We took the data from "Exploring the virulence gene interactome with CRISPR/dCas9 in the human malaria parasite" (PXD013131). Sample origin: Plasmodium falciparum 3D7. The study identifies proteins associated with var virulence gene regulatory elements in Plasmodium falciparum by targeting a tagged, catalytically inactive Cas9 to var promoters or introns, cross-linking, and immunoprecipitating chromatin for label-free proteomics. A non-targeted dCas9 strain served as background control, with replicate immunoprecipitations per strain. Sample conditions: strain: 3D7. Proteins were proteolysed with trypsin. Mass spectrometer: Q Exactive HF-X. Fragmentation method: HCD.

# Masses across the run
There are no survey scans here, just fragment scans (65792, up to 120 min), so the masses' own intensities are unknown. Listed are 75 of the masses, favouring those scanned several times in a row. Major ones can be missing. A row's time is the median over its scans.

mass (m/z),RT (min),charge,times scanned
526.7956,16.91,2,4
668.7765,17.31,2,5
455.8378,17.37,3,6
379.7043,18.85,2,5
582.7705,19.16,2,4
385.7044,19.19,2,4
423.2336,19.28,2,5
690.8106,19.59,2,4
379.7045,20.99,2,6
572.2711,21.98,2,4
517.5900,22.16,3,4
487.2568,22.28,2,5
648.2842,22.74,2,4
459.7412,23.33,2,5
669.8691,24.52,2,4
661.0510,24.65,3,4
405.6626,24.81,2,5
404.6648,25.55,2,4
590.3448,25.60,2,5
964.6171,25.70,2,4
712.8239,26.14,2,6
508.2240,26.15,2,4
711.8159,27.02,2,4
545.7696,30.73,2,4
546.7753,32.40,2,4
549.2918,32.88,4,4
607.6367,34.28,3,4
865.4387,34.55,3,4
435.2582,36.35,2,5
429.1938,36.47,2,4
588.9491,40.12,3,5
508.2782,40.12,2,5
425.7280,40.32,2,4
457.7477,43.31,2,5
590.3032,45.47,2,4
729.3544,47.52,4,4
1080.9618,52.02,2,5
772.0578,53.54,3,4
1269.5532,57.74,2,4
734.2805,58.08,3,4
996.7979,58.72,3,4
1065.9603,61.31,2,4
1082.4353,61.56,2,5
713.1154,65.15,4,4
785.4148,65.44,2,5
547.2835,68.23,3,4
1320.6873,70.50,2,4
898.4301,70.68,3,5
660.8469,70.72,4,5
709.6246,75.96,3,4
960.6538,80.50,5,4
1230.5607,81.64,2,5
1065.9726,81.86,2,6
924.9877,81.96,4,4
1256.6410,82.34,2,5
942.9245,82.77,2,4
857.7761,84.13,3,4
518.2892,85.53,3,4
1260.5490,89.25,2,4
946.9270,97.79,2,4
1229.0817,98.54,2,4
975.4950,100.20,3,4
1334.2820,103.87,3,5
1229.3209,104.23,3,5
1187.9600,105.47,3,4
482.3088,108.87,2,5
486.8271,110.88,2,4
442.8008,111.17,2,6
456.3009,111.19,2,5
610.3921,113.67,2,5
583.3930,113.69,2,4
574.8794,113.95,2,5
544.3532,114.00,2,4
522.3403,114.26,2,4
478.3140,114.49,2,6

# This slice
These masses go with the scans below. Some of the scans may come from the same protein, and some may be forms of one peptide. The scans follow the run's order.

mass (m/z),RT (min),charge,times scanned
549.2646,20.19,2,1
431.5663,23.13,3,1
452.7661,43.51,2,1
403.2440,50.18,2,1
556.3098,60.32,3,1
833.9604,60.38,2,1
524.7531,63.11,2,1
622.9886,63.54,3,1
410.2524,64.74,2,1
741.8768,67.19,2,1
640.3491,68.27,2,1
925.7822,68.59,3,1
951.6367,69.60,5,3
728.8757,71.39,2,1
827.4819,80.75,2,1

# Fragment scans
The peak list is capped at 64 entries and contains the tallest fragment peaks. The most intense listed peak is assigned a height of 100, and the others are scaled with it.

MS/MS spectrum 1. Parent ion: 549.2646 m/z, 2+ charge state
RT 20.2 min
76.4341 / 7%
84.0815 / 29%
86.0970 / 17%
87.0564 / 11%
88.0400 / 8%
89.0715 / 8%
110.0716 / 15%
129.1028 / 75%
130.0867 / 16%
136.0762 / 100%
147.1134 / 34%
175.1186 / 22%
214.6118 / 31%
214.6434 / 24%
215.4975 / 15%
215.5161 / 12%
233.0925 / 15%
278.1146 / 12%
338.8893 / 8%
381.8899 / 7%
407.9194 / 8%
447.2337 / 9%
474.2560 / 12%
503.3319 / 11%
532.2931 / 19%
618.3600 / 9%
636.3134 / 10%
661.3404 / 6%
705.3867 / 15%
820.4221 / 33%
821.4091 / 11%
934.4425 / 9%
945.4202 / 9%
Fragment ions: y(1)+ = 175.1186, y(4)+ = 503.3319, y(5)+ = 618.3600, y(6)+ = 705.3867, y(7)+ = 820.4221, y(8)+ = 934.4425, b(2)+ = 278.1146, imm(K-NH3) = 84.0815, imm(L/I) = 86.0970, imm(N) = 87.0564, imm(D) = 88.0400, imm(Y) = 136.0762
Leading candidate: YNDSDLSKR (prob. 99%)

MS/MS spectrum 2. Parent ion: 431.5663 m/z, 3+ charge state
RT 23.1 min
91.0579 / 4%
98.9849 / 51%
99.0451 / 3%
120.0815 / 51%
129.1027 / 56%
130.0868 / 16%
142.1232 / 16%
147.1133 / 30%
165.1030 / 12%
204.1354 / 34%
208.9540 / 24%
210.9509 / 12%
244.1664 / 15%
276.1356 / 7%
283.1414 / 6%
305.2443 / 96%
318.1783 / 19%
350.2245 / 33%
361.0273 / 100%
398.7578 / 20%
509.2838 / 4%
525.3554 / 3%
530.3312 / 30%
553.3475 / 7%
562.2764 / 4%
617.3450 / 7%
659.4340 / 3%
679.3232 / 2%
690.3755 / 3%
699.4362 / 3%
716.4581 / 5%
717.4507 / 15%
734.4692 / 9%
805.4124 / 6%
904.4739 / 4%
Fragment ions: y(1)+ = 147.1133, y(2)+ = 204.1354, y(5)+ = 562.2764, y(6)+ = 690.3755, y(7)+ = 805.4124, y(8)+ = 904.4739, y(9)++ = 509.2838, b(2)+ = 276.1356, y(1)-H2O+ = 129.1027, y(1)-NH3+ = 130.0868, imm(F) = 120.0815
Leading candidate: FQIVDKDKDGK (prob. 99%)

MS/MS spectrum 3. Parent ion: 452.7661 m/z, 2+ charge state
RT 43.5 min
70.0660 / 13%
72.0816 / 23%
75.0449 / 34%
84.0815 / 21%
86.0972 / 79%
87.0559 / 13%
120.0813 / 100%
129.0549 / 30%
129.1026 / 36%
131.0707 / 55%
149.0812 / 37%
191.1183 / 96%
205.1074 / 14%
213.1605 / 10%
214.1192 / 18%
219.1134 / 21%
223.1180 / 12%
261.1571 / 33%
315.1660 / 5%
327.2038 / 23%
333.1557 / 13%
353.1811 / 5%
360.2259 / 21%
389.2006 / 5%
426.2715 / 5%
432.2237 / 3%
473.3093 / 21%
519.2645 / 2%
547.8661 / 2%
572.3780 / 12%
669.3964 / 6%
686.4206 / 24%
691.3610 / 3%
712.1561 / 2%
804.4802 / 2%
Fragment ions: y(2)+ = 261.1571, y(3)+ = 360.2259, y(4)+ = 473.3093, y(5)+ = 572.3780, y(6)+ = 686.4206, b(2)+ = 219.1134, b(3)+ = 333.1557, b(4)+ = 432.2237, y(1)-H2O+ = 129.1026, y(6)-NH3+ = 669.3964, a(2)+ = 191.1183, int. VL = 213.1605, int. NV = 214.1192, int. NVL = 327.2038, int. NVLV = 426.2715, imm(V) = 72.0816, imm(K-NH3) = 84.0815, imm(L/I) = 86.0972, imm(N) = 87.0559, imm(F) = 120.0813
Leading candidate: AFNVLVNK (prob. 99%)

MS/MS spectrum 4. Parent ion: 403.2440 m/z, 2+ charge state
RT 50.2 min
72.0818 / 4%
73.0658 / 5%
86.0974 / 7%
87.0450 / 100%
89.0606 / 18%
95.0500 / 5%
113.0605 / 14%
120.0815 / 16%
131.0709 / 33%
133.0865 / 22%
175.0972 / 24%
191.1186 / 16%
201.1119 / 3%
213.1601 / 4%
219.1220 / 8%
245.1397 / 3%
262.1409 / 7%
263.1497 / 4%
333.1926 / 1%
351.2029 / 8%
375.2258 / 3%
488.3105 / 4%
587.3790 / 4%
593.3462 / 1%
Fragment ions: y(2)+ = 262.1409, y(3)+ = 375.2258, y(4)+ = 488.3105, y(5)+ = 587.3790, a(2)+ = 191.1186, imm(V) = 72.0818, imm(L/I) = 86.0974, imm(F) = 120.0815
Leading candidate: AFVLIDK (prob. 99%)

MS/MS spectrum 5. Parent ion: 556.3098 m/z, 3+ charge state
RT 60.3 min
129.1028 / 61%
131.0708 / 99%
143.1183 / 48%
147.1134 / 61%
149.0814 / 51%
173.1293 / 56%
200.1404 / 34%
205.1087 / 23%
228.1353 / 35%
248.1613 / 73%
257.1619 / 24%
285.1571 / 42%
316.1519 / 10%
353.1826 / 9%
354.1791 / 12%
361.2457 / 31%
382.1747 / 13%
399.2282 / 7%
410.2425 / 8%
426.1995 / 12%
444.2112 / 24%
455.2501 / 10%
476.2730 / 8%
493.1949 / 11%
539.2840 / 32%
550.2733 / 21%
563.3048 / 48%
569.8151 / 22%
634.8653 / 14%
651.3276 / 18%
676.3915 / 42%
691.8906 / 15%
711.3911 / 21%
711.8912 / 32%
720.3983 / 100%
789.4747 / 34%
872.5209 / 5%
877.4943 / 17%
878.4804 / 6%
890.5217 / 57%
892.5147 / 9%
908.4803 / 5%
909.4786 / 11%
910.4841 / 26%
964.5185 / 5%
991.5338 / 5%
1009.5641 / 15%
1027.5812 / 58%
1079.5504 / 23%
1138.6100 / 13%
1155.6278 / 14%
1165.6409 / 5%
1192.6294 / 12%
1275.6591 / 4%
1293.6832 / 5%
Fragment ions: y(1)+ = 147.1134, y(2)+ = 248.1613, y(3)+ = 361.2457, y(4)+ = 476.2730, y(5)+ = 563.3048, y(6)+ = 676.3915, y(7)+ = 789.4747, y(8)+ = 890.5217, y(9)+ = 1027.5812, y(11)++ = 634.8653, y(12)++ = 691.8906, y(13)++ = 720.3983, b(3)+ = 228.1353, b(4)+ = 285.1571, b(10)+ = 991.5338, y(1)-H2O+ = 129.1028, y(9)-H2O+ = 1009.5641, y(10)-NH3+ = 1138.6100, y(10)-NH3++ = 569.8151, y(13)-H2O++ = 711.3911, y(13)-NH3++ = 711.8912, b(5)-NH3+ = 382.1747, a(3)+ = 200.1404, a(4)+ = 257.1619, int. ISD = 316.1519
Leading candidate: GGIGNIQHTLISDITK (prob. 99%)

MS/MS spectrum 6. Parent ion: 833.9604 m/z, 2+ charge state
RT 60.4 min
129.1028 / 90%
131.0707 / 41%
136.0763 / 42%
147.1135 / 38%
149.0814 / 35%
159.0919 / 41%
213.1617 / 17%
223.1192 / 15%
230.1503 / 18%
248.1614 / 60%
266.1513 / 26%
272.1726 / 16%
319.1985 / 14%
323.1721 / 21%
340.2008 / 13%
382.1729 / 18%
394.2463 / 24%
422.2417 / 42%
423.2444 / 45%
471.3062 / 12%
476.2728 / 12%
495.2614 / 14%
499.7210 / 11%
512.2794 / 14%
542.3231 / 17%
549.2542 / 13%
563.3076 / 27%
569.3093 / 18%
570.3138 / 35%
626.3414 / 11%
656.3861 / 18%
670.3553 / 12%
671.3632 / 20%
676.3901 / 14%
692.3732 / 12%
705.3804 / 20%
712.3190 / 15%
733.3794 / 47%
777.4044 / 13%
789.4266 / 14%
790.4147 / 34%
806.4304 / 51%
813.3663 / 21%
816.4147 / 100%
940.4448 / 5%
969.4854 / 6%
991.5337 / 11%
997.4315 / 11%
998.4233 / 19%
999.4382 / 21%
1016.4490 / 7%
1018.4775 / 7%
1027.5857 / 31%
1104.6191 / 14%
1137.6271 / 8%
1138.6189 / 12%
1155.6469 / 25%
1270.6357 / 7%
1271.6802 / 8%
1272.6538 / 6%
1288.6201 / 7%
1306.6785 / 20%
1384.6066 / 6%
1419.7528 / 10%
Same neutral mass as scan 5, at another charge and at about the same time. The peaks in common include scan 5's b(10)+, y(1)+, y(2)+, y(4)+, y(5)+, y(6)+ and y(9)+.
Fragment ions: y(1)+ = 147.1135, y(2)+ = 248.1614, y(4)+ = 476.2728, y(5)+ = 563.3076, y(6)+ = 676.3901, y(9)+ = 1027.5857, y(10)+ = 1155.6469, b(6)+ = 512.2794, b(8)+ = 777.4044, b(10)+ = 991.5337, b(11)+ = 1104.6191, b(13)+ = 1306.6785, b(14)+ = 1419.7528, y(1)-H2O+ = 129.1028, y(2)-H2O+ = 230.1503, y(10)-H2O+ = 1137.6271, y(10)-NH3+ = 1138.6189, b(5)-NH3+ = 382.1729, b(6)-NH3+ = 495.2614
Leading candidate: GGIGNIQHTLISDITK (prob. 99%)

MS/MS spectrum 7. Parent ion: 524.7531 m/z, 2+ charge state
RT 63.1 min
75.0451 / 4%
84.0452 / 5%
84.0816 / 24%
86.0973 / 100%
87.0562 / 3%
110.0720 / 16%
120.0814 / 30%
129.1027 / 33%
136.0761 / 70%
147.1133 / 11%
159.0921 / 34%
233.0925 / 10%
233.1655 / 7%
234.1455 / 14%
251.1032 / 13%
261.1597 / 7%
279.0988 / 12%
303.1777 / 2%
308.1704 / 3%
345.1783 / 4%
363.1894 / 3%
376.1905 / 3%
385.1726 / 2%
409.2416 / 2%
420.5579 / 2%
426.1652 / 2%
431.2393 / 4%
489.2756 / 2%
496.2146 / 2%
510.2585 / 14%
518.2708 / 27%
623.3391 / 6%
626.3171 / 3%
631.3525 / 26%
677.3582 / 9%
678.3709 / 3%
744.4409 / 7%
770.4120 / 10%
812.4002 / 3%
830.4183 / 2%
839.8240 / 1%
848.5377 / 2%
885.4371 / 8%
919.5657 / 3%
Fragment ions: y(1)+ = 147.1133, y(2)+ = 234.1455, y(3)+ = 363.1894, y(4)+ = 510.2585, y(5)+ = 623.3391, y(6)+ = 770.4120, y(7)+ = 885.4371, b(2)+ = 279.0988, b(3)+ = 426.1652, y(1)-H2O+ = 129.1027, y(3)-H2O+ = 345.1783, a(2)+ = 251.1032, int. FI-CO = 233.1655, int. FI = 261.1597, int. DFI = 376.1905, imm(E-H2O) = 84.0452, imm(K-NH3) = 84.0816, imm(L/I) = 86.0973, imm(F) = 120.0814, imm(Y) = 136.0761
Leading candidate: YDFIFESK (prob. 99%)

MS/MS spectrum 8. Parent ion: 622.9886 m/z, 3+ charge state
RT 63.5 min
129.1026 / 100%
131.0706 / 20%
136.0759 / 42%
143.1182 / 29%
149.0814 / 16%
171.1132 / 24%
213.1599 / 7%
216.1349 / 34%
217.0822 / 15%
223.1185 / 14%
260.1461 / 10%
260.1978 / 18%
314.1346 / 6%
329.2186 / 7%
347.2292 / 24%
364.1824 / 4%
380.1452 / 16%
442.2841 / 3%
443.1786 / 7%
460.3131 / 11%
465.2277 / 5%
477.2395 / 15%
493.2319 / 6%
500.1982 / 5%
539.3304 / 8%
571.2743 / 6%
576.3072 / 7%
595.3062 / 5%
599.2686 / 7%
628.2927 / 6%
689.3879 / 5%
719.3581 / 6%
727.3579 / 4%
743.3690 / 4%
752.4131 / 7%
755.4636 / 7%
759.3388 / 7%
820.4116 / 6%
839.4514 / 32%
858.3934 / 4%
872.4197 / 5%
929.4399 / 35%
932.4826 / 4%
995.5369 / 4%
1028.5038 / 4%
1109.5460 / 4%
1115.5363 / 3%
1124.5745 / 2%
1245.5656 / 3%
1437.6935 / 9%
Fragment ions: y(2)+ = 260.1978, y(3)+ = 347.2292, y(4)+ = 460.3131, y(6)+ = 752.4131, y(7)+ = 839.4514, y(9)+ = 995.5369, y(10)+ = 1124.5745, y(13)+ = 1437.6935, y(13)++ = 719.3581, b(2)+ = 171.1132, b(7)+ = 743.3690, b(8)+ = 872.4197, b(9)+ = 929.4399, b(9)++ = 465.2277, b(10)+ = 1028.5038, b(11)+ = 1115.5363, y(3)-H2O+ = 329.2186, a(2)+ = 143.1182, int. SK = 216.1349, int. SE = 217.0822, int. PSE = 314.1346, int. SEY = 380.1452, int. PSEE = 443.1786, int. SEYL = 493.2319, int. PSEEG = 500.1982, int. PSEEGV = 599.2686, imm(Y) = 136.0759
Leading candidate: VAMKPSEEGVSEYLSKL (prob. 99%)

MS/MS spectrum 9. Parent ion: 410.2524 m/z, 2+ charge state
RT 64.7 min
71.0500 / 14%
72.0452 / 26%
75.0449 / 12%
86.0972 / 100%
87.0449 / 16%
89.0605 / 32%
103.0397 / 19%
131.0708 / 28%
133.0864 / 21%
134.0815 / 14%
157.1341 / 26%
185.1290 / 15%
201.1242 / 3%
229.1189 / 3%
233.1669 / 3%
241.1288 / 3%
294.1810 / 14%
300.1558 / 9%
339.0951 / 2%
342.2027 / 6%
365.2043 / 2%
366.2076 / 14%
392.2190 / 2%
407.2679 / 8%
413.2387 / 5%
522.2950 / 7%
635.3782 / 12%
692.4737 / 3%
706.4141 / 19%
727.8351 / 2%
Fragment ions: nothing assigned
Leading candidate: not identified

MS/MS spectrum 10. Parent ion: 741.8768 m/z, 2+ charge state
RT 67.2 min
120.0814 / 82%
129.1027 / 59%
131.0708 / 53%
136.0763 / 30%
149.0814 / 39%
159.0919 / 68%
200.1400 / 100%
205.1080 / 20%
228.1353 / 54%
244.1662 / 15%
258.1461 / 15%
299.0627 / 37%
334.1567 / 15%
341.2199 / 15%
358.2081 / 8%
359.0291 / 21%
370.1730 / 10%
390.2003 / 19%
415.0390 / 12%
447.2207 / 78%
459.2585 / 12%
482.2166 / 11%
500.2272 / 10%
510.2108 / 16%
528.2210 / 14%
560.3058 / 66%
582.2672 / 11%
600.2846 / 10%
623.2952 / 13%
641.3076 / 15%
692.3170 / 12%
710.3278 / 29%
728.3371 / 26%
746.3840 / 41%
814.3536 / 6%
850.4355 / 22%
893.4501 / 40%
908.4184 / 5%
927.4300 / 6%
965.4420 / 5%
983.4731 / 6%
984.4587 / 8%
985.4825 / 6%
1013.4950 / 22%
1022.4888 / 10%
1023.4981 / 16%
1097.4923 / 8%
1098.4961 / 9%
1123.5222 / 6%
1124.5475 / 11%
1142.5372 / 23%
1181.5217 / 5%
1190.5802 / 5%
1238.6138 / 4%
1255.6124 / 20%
Fragment ions: y(2)+ = 244.1662, y(3)+ = 358.2081, y(4)+ = 459.2585, y(7)+ = 850.4355, y(8)+ = 1013.4950, y(9)+ = 1142.5372, y(10)+ = 1255.6124, b(2)+ = 228.1353, b(3)+ = 341.2199, y(1)-H2O+ = 129.1027, y(10)-NH3+ = 1238.6138, a(2)+ = 200.1400, imm(Y) = 136.0763
Leading candidate: NILEYVYETNPK (prob. 99%)

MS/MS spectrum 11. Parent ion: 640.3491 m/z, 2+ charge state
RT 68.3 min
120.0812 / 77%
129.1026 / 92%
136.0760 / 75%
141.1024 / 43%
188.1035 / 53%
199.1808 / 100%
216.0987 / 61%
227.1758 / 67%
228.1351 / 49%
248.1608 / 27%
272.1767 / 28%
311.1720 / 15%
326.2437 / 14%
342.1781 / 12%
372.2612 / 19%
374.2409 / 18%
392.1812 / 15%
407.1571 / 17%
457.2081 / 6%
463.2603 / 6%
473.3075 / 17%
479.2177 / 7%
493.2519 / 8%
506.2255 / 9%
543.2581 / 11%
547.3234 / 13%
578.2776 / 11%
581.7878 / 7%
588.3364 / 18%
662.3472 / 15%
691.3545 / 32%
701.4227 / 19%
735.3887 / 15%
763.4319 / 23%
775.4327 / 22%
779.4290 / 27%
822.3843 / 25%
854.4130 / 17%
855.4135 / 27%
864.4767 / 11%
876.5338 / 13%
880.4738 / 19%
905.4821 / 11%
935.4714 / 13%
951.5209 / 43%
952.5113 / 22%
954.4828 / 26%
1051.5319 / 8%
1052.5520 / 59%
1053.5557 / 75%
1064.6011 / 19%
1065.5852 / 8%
Fragment ions: y(3)+ = 374.2409, y(4)+ = 473.3075, y(5)+ = 588.3364, y(6)+ = 701.4227, y(7)+ = 864.4767, y(8)+ = 951.5209, y(9)+ = 1064.6011, b(2)+ = 216.0987, y(1)-H2O+ = 129.1026, b(3)-H2O+ = 311.1720, a(2)+ = 188.1035, int. YLD = 392.1812, int. SYLD = 479.2177, imm(Y) = 136.0760
Leading candidate: NTLSYLDVLNK (prob. 99%)

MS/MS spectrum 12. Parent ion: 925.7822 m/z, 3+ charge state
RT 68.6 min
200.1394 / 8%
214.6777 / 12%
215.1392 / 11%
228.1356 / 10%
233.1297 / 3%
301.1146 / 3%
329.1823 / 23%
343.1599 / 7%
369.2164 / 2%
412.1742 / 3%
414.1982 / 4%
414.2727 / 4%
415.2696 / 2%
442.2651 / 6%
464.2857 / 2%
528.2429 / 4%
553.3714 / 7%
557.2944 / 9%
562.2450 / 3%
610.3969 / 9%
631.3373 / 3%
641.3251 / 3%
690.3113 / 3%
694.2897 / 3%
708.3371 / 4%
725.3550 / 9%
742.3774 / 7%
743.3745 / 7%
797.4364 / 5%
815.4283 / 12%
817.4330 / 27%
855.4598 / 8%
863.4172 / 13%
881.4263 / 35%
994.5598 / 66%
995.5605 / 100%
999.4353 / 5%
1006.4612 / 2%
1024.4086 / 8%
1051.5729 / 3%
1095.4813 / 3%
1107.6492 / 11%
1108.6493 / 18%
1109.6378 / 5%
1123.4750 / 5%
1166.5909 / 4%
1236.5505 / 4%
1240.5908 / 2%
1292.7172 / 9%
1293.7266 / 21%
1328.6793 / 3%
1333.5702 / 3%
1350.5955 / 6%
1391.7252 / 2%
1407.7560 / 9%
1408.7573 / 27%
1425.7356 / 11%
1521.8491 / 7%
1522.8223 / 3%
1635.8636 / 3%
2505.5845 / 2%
Fragment ions: y(9)+ = 1051.5729, y(11)+ = 1328.6793, y(12)+ = 1425.7356, b(6)+ = 694.2897, b(7)++ = 412.1742, b(9)+ = 1024.4086, b(10)+ = 1123.4750, b(10)++ = 562.2450, b(11)+ = 1236.5505, b(12)+ = 1350.5955, b(19)++ = 1095.4813, y(14)-NH3+ = 1635.8636, b(12)-NH3+ = 1333.5702
Leading candidate: HNDNNVESNVLNPYNTNSYNVLLK (prob. 90%)

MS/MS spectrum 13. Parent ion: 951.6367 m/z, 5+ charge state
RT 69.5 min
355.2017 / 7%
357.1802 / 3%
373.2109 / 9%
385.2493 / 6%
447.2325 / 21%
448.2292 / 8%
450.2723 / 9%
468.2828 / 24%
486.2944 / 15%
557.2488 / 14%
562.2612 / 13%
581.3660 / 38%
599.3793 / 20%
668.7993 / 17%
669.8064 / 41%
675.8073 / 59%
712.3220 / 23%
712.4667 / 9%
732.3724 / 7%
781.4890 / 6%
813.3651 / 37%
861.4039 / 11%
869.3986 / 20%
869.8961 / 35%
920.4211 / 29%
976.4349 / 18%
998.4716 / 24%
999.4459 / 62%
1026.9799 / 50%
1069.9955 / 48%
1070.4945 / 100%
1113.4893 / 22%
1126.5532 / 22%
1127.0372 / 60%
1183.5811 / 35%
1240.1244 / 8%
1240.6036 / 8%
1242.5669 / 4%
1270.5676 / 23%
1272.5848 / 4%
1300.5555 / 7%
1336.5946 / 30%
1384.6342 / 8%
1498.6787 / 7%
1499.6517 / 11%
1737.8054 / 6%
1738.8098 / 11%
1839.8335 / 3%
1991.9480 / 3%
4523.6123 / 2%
Fragment ions: nothing assigned
Leading candidate: unassigned

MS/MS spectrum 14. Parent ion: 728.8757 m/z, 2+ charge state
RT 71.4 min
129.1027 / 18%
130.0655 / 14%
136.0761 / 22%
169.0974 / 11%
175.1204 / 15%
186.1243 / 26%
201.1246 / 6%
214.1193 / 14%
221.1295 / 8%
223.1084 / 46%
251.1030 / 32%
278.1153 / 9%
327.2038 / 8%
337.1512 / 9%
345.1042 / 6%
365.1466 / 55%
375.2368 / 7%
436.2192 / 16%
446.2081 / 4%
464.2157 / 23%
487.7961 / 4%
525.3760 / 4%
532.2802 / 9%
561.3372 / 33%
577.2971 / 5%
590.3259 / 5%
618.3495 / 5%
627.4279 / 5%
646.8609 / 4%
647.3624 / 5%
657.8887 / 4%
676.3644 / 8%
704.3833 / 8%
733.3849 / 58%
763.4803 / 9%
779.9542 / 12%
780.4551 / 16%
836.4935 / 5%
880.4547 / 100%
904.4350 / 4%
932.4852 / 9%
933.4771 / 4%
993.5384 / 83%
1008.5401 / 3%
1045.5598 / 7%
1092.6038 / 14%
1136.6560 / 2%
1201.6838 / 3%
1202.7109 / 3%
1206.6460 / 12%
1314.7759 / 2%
Fragment ions: y(1)+ = 175.1204, y(3)+ = 375.2368, y(5)+ = 561.3372, y(6)+ = 676.3644, y(7)+ = 733.3849, y(8)+ = 880.4547, y(9)+ = 993.5384, y(10)+ = 1092.6038, y(11)+ = 1206.6460, b(2)+ = 251.1030, b(3)+ = 365.1466, b(4)+ = 464.2157, b(5)+ = 577.2971, b(4)-H2O+ = 446.2081, a(2)+ = 223.1084, a(3)+ = 337.1512, a(4)+ = 436.2192, int. NV-CO = 186.1243, int. SL = 201.1246, int. NV = 214.1193, int. YN = 278.1153, int. NVL = 327.2038, imm(Y) = 136.0761
Leading candidate: SYNVLFGDSVSLR (prob. 99%)

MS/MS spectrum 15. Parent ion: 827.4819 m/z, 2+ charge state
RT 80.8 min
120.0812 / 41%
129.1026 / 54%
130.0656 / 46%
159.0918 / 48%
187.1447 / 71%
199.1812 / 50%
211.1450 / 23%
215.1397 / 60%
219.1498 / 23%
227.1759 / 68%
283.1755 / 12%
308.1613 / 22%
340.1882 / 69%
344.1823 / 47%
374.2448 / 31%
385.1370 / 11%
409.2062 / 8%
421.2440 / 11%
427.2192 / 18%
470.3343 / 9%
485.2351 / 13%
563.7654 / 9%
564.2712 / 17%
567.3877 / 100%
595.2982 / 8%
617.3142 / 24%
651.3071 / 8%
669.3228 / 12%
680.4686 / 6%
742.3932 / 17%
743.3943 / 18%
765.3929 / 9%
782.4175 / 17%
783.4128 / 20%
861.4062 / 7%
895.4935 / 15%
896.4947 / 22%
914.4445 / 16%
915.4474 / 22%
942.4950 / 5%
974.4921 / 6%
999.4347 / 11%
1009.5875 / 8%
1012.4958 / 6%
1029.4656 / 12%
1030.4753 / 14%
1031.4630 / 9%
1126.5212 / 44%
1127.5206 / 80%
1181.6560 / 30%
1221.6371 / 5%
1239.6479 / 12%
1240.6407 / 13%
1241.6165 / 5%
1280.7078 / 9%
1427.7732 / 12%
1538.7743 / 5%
Fragment ions: y(4)+ = 470.3343, y(5)+ = 567.3877, y(6)+ = 680.4686, y(9)+ = 1009.5875, y(11)+ = 1181.6560, y(12)+ = 1280.7078, y(13)+ = 1427.7732, b(2)+ = 227.1759, b(3)+ = 374.2448, b(9)+ = 974.4921, y(1)-H2O+ = 129.1026, a(2)+ = 199.1812, imm(F) = 120.0812
Leading candidate: IIFVGDSNQLPPIIK (prob. 99%)

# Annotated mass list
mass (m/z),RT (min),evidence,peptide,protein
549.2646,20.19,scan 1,YNDSDLSKR,"RNA-binding protein, putative (Q8IJZ3)"
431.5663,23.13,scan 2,FQIVDKDKDGK,ERC
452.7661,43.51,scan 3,AFNVLVNK,"DnaJ protein, putative (Q8IHT4)"
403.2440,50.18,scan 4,AFVLIDK,tpx1
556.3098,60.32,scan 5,GGIGNIQHTLISDITK,tpx1
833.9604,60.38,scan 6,GGIGNIQHTLISDITK,tpx1
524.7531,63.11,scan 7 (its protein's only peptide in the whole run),YDFIFESK,"Oxidoreductase, short-chain dehydrogenase family, putative (C6KT97) (rests on one peptide)"
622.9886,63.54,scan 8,VAMKPSEEGVSEYLSKL,tpx1
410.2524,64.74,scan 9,unlabelled,-
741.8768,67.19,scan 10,NILEYVYETNPK,"Intron-binding protein aquarius, putative (Q8IDH3)"
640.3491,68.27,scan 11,NTLSYLDVLNK,RTCB
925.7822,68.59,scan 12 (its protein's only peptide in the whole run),HNDNNVESNVLNPYNTNSYNVLLK,"mRNA-decapping enzyme subunit 1, putative (Q8IJ85) (rests on one peptide)"
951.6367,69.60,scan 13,unlabelled,-
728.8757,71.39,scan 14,SYNVLFGDSVSLR,tpx1
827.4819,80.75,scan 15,IIFVGDSNQLPPIIK,"Intron-binding protein aquarius, putative (Q8IDH3)"

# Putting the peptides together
- Scans 4, 5, 6, 8 and 14: 4 peptides of 2-Cys peroxiredoxin (tpx1, Q9N699). These scans cover residues 93-108, 113-132 and 179-195 of its 195 residues.
- Scans 10 and 15: 2 peptides of Intron-binding protein aquarius, putative (PF3D7_1352700, Q8IDH3). These scans cover residues 1012-1023 and 2244-2258 of its 2533 residues.